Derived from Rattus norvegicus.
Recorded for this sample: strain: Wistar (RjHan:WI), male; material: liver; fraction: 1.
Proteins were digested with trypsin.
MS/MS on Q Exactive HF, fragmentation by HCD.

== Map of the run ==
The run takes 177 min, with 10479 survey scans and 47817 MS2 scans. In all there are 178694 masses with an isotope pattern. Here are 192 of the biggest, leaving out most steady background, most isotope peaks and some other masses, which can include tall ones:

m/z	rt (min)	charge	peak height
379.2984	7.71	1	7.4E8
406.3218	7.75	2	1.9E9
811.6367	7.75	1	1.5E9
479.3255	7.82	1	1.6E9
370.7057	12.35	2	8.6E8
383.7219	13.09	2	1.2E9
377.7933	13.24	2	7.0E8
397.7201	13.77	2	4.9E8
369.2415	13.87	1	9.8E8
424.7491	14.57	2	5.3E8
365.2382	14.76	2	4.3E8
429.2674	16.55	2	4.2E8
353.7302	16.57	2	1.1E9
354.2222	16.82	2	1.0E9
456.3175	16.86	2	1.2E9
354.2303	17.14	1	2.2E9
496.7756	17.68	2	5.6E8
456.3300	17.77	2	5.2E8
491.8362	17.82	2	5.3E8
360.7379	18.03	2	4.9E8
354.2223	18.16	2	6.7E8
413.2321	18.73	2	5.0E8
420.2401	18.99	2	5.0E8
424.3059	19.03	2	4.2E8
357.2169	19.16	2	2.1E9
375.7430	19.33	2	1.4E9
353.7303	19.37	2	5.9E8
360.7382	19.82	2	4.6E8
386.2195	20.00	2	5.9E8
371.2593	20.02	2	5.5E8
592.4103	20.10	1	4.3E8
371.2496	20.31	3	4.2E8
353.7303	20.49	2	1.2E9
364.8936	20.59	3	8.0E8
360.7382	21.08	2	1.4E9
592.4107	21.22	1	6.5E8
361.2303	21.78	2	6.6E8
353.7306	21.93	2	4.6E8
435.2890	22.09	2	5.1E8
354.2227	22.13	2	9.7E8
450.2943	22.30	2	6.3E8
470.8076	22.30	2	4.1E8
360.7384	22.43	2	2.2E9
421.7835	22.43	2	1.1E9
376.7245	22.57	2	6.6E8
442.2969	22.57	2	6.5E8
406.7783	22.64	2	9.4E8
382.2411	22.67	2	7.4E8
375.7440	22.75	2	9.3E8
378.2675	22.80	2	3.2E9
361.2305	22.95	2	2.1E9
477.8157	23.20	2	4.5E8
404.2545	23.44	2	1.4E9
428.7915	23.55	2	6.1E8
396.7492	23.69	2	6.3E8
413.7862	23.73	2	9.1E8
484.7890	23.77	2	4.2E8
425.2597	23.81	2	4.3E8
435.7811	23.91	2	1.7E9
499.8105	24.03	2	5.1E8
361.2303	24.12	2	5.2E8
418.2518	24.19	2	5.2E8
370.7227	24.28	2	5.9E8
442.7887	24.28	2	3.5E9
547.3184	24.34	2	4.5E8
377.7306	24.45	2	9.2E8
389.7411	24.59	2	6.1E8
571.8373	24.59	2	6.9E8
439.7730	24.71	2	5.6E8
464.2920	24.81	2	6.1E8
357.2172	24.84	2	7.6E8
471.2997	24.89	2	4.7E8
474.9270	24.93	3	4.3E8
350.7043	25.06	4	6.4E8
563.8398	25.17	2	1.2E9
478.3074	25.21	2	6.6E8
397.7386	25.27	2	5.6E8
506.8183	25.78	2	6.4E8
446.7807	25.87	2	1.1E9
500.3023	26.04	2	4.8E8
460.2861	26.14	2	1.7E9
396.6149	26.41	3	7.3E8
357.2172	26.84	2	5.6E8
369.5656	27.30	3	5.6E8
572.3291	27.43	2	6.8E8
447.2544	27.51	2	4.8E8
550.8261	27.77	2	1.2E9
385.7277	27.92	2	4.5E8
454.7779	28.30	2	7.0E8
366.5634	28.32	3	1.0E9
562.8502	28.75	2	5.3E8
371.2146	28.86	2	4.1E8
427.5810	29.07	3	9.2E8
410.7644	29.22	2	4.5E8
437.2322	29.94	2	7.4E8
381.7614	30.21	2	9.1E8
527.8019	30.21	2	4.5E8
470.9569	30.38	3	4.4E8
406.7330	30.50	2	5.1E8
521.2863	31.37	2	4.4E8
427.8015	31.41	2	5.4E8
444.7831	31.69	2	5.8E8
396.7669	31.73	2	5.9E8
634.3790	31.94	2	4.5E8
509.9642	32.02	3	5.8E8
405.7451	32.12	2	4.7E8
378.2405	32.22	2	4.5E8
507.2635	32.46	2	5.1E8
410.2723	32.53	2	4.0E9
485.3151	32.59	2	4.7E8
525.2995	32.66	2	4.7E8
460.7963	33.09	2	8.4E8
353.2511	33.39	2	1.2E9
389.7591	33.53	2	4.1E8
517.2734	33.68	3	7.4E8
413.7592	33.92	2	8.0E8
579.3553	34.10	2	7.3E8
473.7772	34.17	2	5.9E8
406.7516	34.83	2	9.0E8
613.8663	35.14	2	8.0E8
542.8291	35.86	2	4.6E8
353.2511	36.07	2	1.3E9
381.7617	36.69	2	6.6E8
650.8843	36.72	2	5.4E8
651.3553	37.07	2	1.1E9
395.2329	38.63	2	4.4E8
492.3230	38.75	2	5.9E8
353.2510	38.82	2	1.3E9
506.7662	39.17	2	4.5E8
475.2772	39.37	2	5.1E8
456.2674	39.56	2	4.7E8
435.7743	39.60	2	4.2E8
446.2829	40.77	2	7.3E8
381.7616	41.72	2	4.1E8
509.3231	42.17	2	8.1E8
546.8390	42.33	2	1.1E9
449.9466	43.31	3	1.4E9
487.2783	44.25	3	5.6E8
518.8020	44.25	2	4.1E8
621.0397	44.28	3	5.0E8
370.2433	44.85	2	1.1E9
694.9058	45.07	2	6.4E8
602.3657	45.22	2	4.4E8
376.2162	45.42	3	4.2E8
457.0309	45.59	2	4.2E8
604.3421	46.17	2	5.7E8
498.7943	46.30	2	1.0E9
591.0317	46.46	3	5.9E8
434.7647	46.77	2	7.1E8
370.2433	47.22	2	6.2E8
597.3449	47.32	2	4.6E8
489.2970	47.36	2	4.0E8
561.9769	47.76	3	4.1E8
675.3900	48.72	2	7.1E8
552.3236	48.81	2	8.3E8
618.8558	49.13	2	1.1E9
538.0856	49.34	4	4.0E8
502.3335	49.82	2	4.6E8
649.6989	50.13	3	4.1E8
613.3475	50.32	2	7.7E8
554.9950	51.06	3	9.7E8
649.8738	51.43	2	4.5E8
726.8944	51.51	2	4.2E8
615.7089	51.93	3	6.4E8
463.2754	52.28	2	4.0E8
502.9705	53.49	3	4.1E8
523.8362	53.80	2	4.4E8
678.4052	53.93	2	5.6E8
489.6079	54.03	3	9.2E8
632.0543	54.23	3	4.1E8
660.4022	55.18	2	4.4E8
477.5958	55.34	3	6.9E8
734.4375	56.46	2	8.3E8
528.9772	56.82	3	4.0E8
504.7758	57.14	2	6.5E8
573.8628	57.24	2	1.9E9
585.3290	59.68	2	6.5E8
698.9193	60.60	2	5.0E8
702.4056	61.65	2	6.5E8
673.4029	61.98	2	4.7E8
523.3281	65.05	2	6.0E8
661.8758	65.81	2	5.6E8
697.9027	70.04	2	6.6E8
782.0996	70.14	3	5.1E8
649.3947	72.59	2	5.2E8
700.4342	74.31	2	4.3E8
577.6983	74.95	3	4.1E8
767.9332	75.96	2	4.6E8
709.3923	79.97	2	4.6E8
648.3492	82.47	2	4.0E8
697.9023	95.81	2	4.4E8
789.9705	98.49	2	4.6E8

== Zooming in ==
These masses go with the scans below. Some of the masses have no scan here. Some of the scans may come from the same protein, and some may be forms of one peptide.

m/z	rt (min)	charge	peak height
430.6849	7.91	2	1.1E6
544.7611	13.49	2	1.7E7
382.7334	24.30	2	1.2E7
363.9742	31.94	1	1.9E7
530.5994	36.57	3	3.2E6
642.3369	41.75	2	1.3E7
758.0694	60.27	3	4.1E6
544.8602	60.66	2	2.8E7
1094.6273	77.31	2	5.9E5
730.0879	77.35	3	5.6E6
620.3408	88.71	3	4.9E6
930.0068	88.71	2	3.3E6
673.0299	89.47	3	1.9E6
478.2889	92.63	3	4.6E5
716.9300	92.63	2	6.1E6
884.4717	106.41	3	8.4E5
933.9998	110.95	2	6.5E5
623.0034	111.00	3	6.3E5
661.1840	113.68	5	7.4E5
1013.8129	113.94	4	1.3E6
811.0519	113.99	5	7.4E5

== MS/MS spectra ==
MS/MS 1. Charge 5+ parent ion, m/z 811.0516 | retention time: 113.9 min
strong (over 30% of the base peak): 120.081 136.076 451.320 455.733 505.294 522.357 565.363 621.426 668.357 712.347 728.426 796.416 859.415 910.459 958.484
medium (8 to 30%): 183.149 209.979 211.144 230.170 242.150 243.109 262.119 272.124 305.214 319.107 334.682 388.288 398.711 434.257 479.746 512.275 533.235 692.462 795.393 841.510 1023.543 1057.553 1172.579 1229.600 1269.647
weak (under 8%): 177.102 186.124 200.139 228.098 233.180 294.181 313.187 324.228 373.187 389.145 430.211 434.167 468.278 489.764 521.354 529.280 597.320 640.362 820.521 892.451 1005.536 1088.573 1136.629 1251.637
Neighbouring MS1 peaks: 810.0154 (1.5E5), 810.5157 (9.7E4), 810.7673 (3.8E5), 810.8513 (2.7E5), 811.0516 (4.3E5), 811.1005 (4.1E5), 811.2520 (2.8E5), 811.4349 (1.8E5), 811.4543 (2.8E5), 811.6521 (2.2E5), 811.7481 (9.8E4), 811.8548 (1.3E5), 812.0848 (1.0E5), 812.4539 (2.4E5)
Assignments: 451.320: y1 +K(tmtpro); 522.357: y2 +A; 621.426: y3 +V; 692.462: y4 +A; 820.521: y5 +Q; 434.257: b1 +(tmtpro)-E; 505.294: b2 +A; 668.357: b3 +Y; 796.416: b4 +Q; 910.459: b5 +N; 1023.543: b6 +I; 1136.629: b7 +L; 892.451: b5-H2O; 1005.536: b6-H2O; 640.362: a3; 183.149: int(IP-CO); 211.144: int(IP); 242.150: int(LQ); 243.109: int(QN); 313.187: int(LQA); 319.107: int(TGC(cam)); 324.228: int(IPL); 136.076: Imm-Y; 305.214: whole tag
Best hit: (tmtpro)-EAYQNILATGC(cam)IPLTLGGDHTITYPILQAVAK(tmtpro) via the M+1 peak
P(correct): 90%
Source protein: Guanidino acid hydrolase, mitochondrial (Agmat, Q0D2L3)

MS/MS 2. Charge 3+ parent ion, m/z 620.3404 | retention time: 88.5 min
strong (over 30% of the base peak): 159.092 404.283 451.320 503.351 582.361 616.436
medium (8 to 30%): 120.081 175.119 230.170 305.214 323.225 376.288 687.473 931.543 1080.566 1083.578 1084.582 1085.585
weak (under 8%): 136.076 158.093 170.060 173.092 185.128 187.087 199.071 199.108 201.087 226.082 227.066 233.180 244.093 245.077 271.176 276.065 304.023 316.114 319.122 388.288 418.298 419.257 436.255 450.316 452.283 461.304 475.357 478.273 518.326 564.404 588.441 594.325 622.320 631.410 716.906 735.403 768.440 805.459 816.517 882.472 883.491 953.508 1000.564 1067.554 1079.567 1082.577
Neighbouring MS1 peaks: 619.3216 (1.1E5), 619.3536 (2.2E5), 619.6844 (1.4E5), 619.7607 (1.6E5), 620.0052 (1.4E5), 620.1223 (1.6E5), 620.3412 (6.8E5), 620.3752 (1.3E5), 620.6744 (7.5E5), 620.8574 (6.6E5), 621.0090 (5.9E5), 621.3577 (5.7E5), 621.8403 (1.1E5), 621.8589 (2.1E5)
Assignments: 451.320: y1 +K(tmtpro); 582.361: y2 +M; 768.440: y3 +W; 404.283: b1 +(tmtpro)-V; 503.351: b2 +V; 616.436: b3 +L; 687.473: b4 +A; 816.517: b5 +E; 931.543: b6 +D; 376.288: a1; 475.357: a2; 588.441: a3; 173.092: int(AE-CO); 185.128: int(LA); 201.087: int(AE); 227.066: int(ED-H2O); 245.077: int(ED); 276.065: int(DC(cam)); 316.114: int(AED); 159.092: Imm-W; 305.214: whole tag
Best hit: (tmtpro)-VVLAEDC(cam)WMK(tmtpro)
P(correct): 99%
Source protein: Guanidino acid hydrolase, mitochondrial (Agmat, Q0D2L3)

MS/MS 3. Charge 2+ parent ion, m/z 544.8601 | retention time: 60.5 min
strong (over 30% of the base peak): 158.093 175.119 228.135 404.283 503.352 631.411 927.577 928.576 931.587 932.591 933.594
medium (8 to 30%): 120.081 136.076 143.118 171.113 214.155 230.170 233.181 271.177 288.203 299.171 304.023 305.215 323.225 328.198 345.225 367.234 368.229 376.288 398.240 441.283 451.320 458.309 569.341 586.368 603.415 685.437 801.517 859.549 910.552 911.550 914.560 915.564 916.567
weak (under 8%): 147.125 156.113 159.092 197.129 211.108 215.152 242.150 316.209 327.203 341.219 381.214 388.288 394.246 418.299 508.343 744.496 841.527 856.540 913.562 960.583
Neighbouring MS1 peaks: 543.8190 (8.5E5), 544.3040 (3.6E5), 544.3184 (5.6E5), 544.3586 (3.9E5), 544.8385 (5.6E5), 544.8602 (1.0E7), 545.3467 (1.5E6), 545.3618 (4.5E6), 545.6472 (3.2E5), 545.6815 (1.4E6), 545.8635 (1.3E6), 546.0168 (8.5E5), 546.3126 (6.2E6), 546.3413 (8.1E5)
Assignments: 175.119: y1 +R; 288.203: y2 +I; 345.225: y3 +G; 458.309: y4 +I; 586.368: y5 +Q; 685.437: y6 +V; 404.283: b1 +(tmtpro)-V; 503.352: b2 +V; 631.411: b3 +Q; 744.496: b4 +I; 801.517: b5 +G; 158.093: y1-NH3; 271.177: y2-NH3; 328.198: y3-NH3; 441.283: y4-NH3; 569.341: y5-NH3; 376.288: a1; 603.415: a3; 299.171: int(QIG); 341.219: int(VQI); 398.240: int(VQIG); 305.215: whole tag
Best hit: (tmtpro)-VVQIGIR
P(correct): 99%
Source protein: Guanidino acid hydrolase, mitochondrial (Agmat, Q0D2L3)

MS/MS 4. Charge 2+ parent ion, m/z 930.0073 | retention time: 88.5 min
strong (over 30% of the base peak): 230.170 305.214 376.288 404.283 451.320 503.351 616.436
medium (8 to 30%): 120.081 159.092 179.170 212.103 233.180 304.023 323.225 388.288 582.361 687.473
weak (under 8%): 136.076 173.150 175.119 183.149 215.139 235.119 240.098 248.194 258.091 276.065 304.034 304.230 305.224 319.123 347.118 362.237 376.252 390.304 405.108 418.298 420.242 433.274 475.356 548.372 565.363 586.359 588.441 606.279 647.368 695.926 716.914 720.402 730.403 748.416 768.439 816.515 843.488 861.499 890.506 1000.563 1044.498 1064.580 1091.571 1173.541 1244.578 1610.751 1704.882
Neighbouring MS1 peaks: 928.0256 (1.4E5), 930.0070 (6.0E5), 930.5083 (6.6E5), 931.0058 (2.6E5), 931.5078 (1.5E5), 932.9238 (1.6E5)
The same neutral mass as scan 2, at another charge and at about the same time. Recurring here: that scan's b1, b2, b3, b4, b5, y1, y2 and y3.
Assignments: 451.320: y1 +K(tmtpro); 582.361: y2 +M; 768.439: y3 +W; 404.283: b1 +(tmtpro)-V; 503.351: b2 +V; 616.436: b3 +L; 687.473: b4 +A; 816.515: b5 +E; 1091.571: b7 +DC(cam); 376.288: a1; 475.356: a2; 588.441: a3; 276.065: int(DC(cam)); 319.123: int(C(cam)W-CO); 347.118: int(C(cam)W); 405.108: int(EDC(cam)); 159.092: Imm-W; 305.214: whole tag
Best hit: (tmtpro)-VVLAEDC(cam)WMK(tmtpro)
P(correct): 99%
Source protein: Guanidino acid hydrolase, mitochondrial (Agmat, Q0D2L3)

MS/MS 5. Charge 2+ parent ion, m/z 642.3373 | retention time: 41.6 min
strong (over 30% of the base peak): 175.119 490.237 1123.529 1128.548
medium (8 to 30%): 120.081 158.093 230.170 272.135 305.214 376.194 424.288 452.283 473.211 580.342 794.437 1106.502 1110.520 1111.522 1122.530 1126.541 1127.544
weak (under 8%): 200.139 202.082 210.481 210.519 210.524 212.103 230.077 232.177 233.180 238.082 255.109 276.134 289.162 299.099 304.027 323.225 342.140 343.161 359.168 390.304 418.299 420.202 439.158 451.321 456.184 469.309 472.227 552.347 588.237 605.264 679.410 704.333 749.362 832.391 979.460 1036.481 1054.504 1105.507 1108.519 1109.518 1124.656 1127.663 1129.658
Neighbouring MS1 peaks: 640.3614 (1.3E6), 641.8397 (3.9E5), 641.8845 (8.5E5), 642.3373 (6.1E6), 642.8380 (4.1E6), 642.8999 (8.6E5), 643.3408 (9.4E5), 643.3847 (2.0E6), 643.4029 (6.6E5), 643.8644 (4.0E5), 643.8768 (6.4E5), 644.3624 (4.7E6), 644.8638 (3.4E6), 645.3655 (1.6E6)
Assignments: 175.119: y1 +R; 289.162: y2 +N; 376.194: y3 +S; 490.237: y4 +N; 605.264: y5 +D; 704.333: y6 +V; 832.391: y7 +Q; 452.283: b1 +(tmtpro)-F; 580.342: b2 +Q; 679.410: b3 +V; 794.437: b4 +D; 158.093: y1-NH3; 272.135: y2-NH3; 359.168: y3-NH3; 472.227: y4-H2O; 473.211: y4-NH3; 588.237: y5-NH3; 424.288: a1; 552.347: a2; 202.082: int(NS); 230.077: int(DN); 343.161: int(QVD); 120.081: Imm-F; 305.214: whole tag
Best hit: (tmtpro)-FQVDNSNR
P(correct): 99%
Source protein: Murinoglobulin-1 (Mug1, Q03626)

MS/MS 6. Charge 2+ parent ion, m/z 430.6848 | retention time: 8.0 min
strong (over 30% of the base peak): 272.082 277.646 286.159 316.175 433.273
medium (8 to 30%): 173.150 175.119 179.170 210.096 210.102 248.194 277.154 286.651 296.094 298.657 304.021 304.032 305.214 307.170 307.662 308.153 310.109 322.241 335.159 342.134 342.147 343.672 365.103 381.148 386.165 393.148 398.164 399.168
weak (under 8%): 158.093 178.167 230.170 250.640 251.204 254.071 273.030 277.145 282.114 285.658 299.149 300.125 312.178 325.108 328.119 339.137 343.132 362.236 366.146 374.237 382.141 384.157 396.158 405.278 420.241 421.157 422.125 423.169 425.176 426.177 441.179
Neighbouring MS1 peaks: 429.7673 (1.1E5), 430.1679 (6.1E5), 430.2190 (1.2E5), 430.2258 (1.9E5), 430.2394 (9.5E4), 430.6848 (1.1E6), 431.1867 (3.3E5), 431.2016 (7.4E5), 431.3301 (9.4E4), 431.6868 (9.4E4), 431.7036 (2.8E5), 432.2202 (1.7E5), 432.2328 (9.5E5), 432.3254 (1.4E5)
Assignments: none
Best hit: unidentified

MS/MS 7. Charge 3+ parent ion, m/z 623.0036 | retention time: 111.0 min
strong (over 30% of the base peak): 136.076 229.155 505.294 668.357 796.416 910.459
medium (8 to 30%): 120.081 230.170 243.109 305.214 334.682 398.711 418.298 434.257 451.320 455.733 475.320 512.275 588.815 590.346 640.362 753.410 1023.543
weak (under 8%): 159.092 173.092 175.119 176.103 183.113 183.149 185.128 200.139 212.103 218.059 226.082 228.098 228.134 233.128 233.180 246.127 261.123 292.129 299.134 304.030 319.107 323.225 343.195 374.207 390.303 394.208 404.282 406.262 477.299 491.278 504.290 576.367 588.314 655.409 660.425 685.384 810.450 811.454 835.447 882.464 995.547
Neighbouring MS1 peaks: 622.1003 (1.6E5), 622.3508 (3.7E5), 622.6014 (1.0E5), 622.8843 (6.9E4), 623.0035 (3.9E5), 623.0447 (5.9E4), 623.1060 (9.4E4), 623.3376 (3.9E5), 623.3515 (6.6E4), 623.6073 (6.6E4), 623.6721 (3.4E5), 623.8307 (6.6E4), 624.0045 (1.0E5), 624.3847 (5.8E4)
Assignments: 229.155: y2 +PL; 434.257: b1 +(tmtpro)-E; 505.294: b2 +A; 668.357: b3 +Y; 796.416: b4 +Q; 910.459: b5 +N; 1023.543: b6 +I; 406.262: a1; 477.299: a2; 640.362: a3; 882.464: a5; 995.547: a6; 173.092: int(AT); 185.128: int(LA); 200.139: int(NI-CO); 218.059: int(GC(cam)); 228.134: int(NI); 243.109: int(QN); 292.129: int(YQ); 319.107: int(TGC(cam)); 343.195: int(LATG); 136.076: Imm-Y; 305.214: whole tag
Best hit: (tmtpro)-EAYQNILATGC(cam)IPL
P(correct): 99%
Source protein: Guanidino acid hydrolase, mitochondrial (Agmat, Q0D2L3)

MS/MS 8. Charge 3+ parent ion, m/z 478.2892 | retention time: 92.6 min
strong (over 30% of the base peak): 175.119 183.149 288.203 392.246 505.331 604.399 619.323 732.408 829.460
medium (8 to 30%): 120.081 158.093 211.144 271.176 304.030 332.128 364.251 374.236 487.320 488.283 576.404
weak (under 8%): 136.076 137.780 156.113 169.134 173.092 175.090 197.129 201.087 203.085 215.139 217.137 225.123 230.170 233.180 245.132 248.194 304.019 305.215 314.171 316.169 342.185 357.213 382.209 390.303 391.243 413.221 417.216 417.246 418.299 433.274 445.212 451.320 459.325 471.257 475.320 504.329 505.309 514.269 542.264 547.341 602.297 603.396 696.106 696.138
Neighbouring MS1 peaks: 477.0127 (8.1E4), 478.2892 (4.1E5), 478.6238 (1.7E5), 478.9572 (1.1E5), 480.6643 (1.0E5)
Assignments: 175.119: y1 +R; 288.203: y2 +I; 417.246: y3 +E; 488.283: y4 +A; 619.323: y5 +M; 732.408: y6 +L; 829.460: y7 +P; 392.246: b1 +(tmtpro)-S; 505.331: b2 +L; 604.399: b3 +V; 158.093: y1-NH3; 271.176: y2-NH3; 471.257: y4-NH3; 602.297: y5-NH3; 487.320: b2-H2O; 364.251: a1; 576.404: a3; 169.134: int(VP-CO); 173.092: int(AE-CO); 175.090: int(MA-CO); 183.149: int(PL-CO); 197.129: int(VP); 201.087: int(AE); 203.085: int(MA); 211.144: int(PL); 217.137: int(LM-CO); 245.132: int(LM); 314.171: int(AEI); 316.169: int(LMA); 332.128: int(MAE); 342.185: int(PLM); 413.221: int(PLMA); 445.212: int(LMAE); 542.264: int(PLMAE); 305.215: whole tag
Best hit: (tmtpro)-SLVPLMAEIR
P(correct): 99%
Source protein: Guanidino acid hydrolase, mitochondrial (Agmat, Q0D2L3)

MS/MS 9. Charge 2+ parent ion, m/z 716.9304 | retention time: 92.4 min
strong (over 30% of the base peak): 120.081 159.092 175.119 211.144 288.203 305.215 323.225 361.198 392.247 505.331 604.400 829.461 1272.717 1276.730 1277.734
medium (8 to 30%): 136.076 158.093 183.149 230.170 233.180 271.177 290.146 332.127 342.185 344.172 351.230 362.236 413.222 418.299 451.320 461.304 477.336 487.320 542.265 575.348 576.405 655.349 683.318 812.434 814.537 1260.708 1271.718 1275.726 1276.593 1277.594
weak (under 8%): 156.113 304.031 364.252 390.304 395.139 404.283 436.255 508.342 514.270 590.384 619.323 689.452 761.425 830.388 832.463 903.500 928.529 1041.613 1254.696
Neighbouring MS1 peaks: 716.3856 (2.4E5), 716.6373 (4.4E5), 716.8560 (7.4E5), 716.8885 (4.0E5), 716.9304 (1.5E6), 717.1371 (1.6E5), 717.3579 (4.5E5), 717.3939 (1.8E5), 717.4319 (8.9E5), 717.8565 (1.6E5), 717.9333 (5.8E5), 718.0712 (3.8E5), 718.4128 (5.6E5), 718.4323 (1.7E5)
The same neutral mass as scan 8, at another charge and at about the same time. Shared peaks include scan 8's b1, b2, b3, y1, y2, y5 and y7.
Assignments: 175.119: y1 +R; 288.203: y2 +I; 619.323: y5 +MAE; 829.461: y7 +PL; 928.529: y8 +V; 1041.613: y9 +L; 392.247: b1 +(tmtpro)-S; 505.331: b2 +L; 604.400: b3 +V; 814.537: b5 +PL; 158.093: y1-NH3; 271.177: y2-NH3; 812.434: y7-NH3; 487.320: b2-H2O; 364.252: a1; 477.336: a2; 576.405: a3; 332.127: int(MAE); 342.185: int(PLM); 413.222: int(PLMA); 542.265: int(PLMAE); 655.349: int(PLMAEI); 305.215: whole tag
Best hit: (tmtpro)-SLVPLMAEIR
P(correct): 99%
Source protein: Guanidino acid hydrolase, mitochondrial (Agmat, Q0D2L3)

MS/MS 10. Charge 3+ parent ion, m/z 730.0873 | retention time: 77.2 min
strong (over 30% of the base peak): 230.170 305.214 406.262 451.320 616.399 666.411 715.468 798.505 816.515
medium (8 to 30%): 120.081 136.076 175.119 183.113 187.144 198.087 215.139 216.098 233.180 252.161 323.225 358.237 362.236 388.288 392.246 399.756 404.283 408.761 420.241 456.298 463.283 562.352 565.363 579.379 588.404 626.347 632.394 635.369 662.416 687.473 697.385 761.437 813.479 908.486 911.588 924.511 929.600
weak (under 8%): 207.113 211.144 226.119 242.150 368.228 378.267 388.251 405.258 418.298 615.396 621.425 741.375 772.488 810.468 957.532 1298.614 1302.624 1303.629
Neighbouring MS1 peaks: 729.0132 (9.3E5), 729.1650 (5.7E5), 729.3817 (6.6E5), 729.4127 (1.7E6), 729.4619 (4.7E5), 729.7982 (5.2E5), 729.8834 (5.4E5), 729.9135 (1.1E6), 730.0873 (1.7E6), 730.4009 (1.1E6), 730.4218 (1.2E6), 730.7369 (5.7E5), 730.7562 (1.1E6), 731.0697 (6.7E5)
Assignments: 451.320: y1 +K(tmtpro); 579.379: y2 +Q; 666.411: y3 +S; 813.479: y4 +F; 957.532: y6 +GS; 406.262: b1 +(tmtpro)-T; 616.399: b3 +PL; 715.468: b4 +V; 816.515: b5 +T; 929.600: b6 +I; 562.352: y2-NH3; 798.505: b5-H2O; 911.588: b6-H2O; 378.267: a1; 588.404: a3; 687.473: a4; 187.144: int(TI-CO); 198.087: int(QS-H2O); 211.144: int(PL); 215.139: int(TI); 216.098: int(QS); 242.150: int(IQ); 120.081: Imm-F; 305.214: whole tag
Best hit: (tmtpro)-TPLVTIQSSGSFSQK(tmtpro)
P(correct): 99%
Source protein: Murinoglobulin-1 (Mug1, Q03626)

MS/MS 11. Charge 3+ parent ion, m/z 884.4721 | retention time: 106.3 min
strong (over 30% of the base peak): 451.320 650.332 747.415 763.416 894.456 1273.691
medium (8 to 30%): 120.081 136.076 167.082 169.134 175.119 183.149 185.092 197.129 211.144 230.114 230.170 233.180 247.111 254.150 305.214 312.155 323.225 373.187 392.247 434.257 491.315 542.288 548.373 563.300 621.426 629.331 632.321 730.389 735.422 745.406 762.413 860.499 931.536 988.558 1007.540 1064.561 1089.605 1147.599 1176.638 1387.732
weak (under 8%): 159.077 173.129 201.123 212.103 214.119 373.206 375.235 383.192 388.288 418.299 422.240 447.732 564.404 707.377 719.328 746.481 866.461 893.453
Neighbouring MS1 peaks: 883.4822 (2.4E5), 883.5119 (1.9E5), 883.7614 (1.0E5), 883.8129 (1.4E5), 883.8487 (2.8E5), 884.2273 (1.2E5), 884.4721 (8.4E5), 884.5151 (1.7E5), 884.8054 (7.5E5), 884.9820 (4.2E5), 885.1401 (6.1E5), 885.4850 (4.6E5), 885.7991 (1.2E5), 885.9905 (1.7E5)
Assignments: 175.119: y1 +R; 375.235: y3 +SL; 747.415: y6 +PFQ; 860.499: y7 +L; 931.536: y8 +A; 988.558: y9 +G; 1089.605: y10 +T; 1176.638: y11 +S; 1273.691: y12 +P; 1387.732: y13 +N; 434.257: b1 +(tmtpro)-E; 563.300: b2 +E; 650.332: b3 +S; 763.416: b4 +L; 894.456: b5 +M; 1007.540: b6 +L; 1064.561: b7 +G; 730.389: y6-NH3; 422.240: y7-NH3^2+; 632.321: b3-H2O; 745.406: b4-H2O; 1147.599: b8-H2O; 735.422: a4; 866.461: a5; 159.077: int(GT); 167.082: int(PS-H2O); 173.129: int(SL-CO); 183.149: int(LP-CO); 185.092: int(PS); 201.123: int(SL); 211.144: int(LP); 212.103: int(NP); 214.119: int(VN); 230.114: int(TGA); 373.187: int(PFQ); 120.081: Imm-F; 305.214: whole tag
Best hit: (tmtpro)-EESLMLGTVNPSTGALPFQSLR
P(correct): 99%
Source protein: Guanidino acid hydrolase, mitochondrial (Agmat, Q0D2L3)

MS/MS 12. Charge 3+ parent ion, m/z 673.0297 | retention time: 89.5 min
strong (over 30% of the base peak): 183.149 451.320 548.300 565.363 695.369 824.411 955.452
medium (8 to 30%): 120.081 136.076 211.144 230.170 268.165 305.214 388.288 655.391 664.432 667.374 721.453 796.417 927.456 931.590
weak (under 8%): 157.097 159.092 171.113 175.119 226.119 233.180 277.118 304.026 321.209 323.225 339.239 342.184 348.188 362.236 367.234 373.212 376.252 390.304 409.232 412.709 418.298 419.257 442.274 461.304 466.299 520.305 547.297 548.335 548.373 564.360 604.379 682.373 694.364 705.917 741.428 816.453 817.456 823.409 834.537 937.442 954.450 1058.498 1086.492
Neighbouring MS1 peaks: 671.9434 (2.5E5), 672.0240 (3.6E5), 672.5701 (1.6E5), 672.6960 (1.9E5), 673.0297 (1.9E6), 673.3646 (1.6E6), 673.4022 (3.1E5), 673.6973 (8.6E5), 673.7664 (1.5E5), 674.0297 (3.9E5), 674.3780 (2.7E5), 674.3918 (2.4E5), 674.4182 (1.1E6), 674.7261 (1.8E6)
Assignments: 451.320: y1 +K(tmtpro); 565.363: y2 +N; 664.432: y3 +V; 721.453: y4 +G; 834.537: y5 +L; 931.590: y6 +P; 466.299: y6^2+; 362.236: b1 +(tmtpro)-G; 419.257: b2 +G; 548.300: b3 +E; 695.369: b4 +F; 824.411: b5 +E; 955.452: b6 +M; 1086.492: b7 +M; 548.335: y2-NH3; 937.442: b6-H2O; 520.305: a3; 667.374: a4; 796.417: a5; 927.456: a6; 1058.498: a7; 157.097: int(GV); 171.113: int(LG); 183.149: int(PL-CO); 211.144: int(PL); 268.165: int(PLG); 277.118: int(EF); 342.184: int(MPL); 367.234: int(PLGV); 120.081: Imm-F; 305.214: whole tag
Best hit: (tmtpro)-GGEFEMMPLGVNK(tmtpro)
P(correct): 99%
Source protein: Murinoglobulin-1 (Mug1, Q03626)

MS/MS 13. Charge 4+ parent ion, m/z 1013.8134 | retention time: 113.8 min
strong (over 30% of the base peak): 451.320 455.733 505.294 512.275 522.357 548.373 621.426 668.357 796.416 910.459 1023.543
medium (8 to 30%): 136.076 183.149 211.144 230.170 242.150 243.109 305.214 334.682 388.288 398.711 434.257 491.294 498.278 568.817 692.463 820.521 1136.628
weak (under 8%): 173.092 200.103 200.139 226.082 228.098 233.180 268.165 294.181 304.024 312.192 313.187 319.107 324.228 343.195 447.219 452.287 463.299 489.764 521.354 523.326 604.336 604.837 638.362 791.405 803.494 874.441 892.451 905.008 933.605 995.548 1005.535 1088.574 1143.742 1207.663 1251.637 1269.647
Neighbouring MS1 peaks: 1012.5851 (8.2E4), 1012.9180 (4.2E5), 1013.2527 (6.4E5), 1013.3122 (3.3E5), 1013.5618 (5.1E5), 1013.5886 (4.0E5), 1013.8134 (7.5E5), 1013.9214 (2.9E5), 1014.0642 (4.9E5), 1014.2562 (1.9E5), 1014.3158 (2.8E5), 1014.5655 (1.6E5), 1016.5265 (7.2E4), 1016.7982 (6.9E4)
Assignments: 451.320: y1 +K(tmtpro); 522.357: y2 +A; 621.426: y3 +V; 692.463: y4 +A; 820.521: y5 +Q; 933.605: y6 +L; 1143.742: y8 +PI; 434.257: b1 +(tmtpro)-E; 505.294: b2 +A; 668.357: b3 +Y; 796.416: b4 +Q; 910.459: b5 +N; 1023.543: b6 +I; 1136.628: b7 +L; 1207.663: b8 +A; 803.494: y5-NH3; 892.451: b5-H2O; 1005.535: b6-H2O; 995.548: a6; 173.092: int(AT); 183.149: int(IP-CO); 200.103: int(QA); 211.144: int(IP); 242.150: int(LQ); 243.109: int(QN); 294.181: int(PLT-H2O); 312.192: int(PLT); 313.187: int(LQA); 319.107: int(TGC(cam)); 324.228: int(IPL); 343.195: int(LATG); 452.287: int(PILQ); 523.326: int(PILQA); 136.076: Imm-Y; 305.214: whole tag
Best hit: (tmtpro)-EAYQNILATGC(cam)IPLTLGGDHTITYPILQAVAK(tmtpro) via the M+2 peak
P(correct): 90%
Source protein: Guanidino acid hydrolase, mitochondrial (Agmat, Q0D2L3)

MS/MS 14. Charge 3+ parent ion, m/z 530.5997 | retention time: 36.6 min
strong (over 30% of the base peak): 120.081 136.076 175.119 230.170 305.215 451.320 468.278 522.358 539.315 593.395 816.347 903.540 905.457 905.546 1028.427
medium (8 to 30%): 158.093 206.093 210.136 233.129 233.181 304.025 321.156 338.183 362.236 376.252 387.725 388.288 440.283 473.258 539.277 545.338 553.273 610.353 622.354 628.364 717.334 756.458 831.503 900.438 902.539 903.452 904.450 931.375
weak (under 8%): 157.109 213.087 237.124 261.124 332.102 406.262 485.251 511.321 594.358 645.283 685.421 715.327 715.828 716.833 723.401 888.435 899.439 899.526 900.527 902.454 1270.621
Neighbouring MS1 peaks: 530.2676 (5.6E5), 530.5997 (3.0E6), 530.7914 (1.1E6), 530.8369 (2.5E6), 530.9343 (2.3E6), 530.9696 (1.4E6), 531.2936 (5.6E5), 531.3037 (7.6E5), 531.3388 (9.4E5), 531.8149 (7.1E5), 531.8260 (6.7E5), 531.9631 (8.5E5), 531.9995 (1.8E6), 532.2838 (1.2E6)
Assignments: 175.119: y1 +R; 338.183: y2 +Y; 485.251: y3 +F; 645.283: y4 +C(cam); 816.347: y6 +GN; 931.375: y7 +D; 1028.427: y8 +P; 406.262: b1 +(tmtpro)-T; 387.725: b4^2+ +RPD; 473.258: b6^2+ +GN; 553.273: b7^2+ +C(cam); 157.109: y1-H2O; 158.093: y1-NH3; 321.156: y2-NH3; 545.338: b2-NH3; 332.102: int(GNC(cam)); 120.081: Imm-F; 136.076: Imm-Y; 305.215: whole tag
Best hit: (tmtpro)-TRPDGNC(cam)FYR
P(correct): 99%
Source protein: Ubiquitin thioesterase OTUB1 (Otub1, B2RYG6)

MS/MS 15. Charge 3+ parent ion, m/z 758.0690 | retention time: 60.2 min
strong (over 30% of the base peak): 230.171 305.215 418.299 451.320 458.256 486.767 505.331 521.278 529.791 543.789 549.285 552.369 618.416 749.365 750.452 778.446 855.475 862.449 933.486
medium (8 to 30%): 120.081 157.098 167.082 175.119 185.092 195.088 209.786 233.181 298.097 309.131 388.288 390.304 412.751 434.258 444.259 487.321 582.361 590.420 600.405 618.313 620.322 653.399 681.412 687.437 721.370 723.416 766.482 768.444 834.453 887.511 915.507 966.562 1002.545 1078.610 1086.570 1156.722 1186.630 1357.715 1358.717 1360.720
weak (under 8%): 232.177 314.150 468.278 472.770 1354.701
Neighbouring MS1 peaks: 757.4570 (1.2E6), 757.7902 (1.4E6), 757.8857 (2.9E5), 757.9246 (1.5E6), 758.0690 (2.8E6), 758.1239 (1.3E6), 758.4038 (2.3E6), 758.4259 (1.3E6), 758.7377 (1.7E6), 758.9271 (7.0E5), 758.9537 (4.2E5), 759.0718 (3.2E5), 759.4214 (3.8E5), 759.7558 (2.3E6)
Assignments: 451.320: y1 +K(tmtpro); 552.369: y2 +T; 681.412: y3 +E; 768.444: y4 +S; 855.475: y5 +S; 1002.545: y6 +F; 1186.630: y8 +PS; 418.299: b1 +(tmtpro)-I; 505.331: b2 +S; 618.416: b3 +L; 778.446: b4 +C(cam); 915.507: b5 +H; 458.256: b5^2+; 486.767: b6^2+ +G; 1086.570: b7 +N; 543.789: b7^2+; 487.321: b2-H2O; 600.405: b3-H2O; 390.304: a1; 590.420: a3; 750.452: a4; 887.511: a5; 157.098: int(PS-CO); 167.082: int(PS-H2O); 185.092: int(PS); 195.088: int(HG); 298.097: int(C(cam)H); 309.131: int(HGN); 120.081: Imm-F; 305.215: whole tag
Best hit: (tmtpro)-ISLC(cam)HGNPSFSSETK(tmtpro)
P(correct): 99%
Source protein: Murinoglobulin-1 (Mug1, Q03626)

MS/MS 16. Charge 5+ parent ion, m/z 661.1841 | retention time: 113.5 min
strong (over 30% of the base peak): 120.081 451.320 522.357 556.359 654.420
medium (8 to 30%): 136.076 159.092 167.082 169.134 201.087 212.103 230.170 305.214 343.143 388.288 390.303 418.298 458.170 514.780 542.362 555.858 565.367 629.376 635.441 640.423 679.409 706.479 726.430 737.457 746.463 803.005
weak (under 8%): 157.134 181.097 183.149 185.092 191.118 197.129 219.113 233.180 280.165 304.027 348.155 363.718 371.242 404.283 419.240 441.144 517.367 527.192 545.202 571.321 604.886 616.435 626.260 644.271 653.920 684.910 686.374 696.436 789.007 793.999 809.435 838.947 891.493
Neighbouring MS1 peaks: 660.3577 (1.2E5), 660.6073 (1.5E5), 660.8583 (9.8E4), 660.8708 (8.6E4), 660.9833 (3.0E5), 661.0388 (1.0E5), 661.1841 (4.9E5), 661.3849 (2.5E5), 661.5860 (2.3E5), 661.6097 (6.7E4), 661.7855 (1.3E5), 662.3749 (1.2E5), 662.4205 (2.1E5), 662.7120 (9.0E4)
Assignments: none
Best hit: no reliable match

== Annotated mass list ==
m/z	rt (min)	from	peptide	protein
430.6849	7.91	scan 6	unlabelled	-
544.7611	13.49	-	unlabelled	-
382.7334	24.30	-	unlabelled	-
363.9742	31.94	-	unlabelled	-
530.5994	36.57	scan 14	(tmtpro)-TRPDGNC(cam)FYR	Otub1
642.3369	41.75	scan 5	(tmtpro)-FQVDNSNR	Mug1
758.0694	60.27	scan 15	(tmtpro)-ISLC(cam)HGNPSFSSETK(tmtpro)	Mug1
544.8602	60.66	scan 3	(tmtpro)-VVQIGIR	Agmat
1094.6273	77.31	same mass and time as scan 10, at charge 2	(tmtpro)-TPLVTIQSSGSFSQK(tmtpro)	Mug1
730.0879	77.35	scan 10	(tmtpro)-TPLVTIQSSGSFSQK(tmtpro)	Mug1
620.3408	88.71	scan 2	(tmtpro)-VVLAEDC(cam)WMK(tmtpro)	Agmat
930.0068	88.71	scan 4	(tmtpro)-VVLAEDC(cam)WMK(tmtpro)	Agmat
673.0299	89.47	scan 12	(tmtpro)-GGEFEMMPLGVNK(tmtpro)	Mug1
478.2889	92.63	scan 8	(tmtpro)-SLVPLMAEIR	Agmat
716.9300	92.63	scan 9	(tmtpro)-SLVPLMAEIR	Agmat
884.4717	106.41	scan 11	(tmtpro)-EESLMLGTVNPSTGALPFQSLR	Agmat
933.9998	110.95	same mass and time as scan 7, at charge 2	(tmtpro)-EAYQNILATGC(cam)IPL	Agmat
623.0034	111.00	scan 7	(tmtpro)-EAYQNILATGC(cam)IPL	Agmat
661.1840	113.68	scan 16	unlabelled	-
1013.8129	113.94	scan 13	(tmtpro)-EAYQNILATGC(cam)IPLTLGGDHTITYPILQAVAK(tmtpro) via the M+2 peak	Agmat
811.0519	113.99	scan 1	(tmtpro)-EAYQNILATGC(cam)IPLTLGGDHTITYPILQAVAK(tmtpro) via the M+1 peak	Agmat

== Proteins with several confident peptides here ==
- Scans 1, 2, 3, 4, 7, 8, 9, 11 and 13: 6 peptides of Guanidino acid hydrolase, mitochondrial (Agmat, Q0D2L3). These scans cover residues 100-121, 144-175, 220-226 and 245-264 of its 353 residues.
- Scans 5, 10, 12 and 15: 4 peptides of Murinoglobulin-1 (Mug1, Q03626). These scans cover residues 266-280, 710-722 and 1288-1310 of its 1487 residues.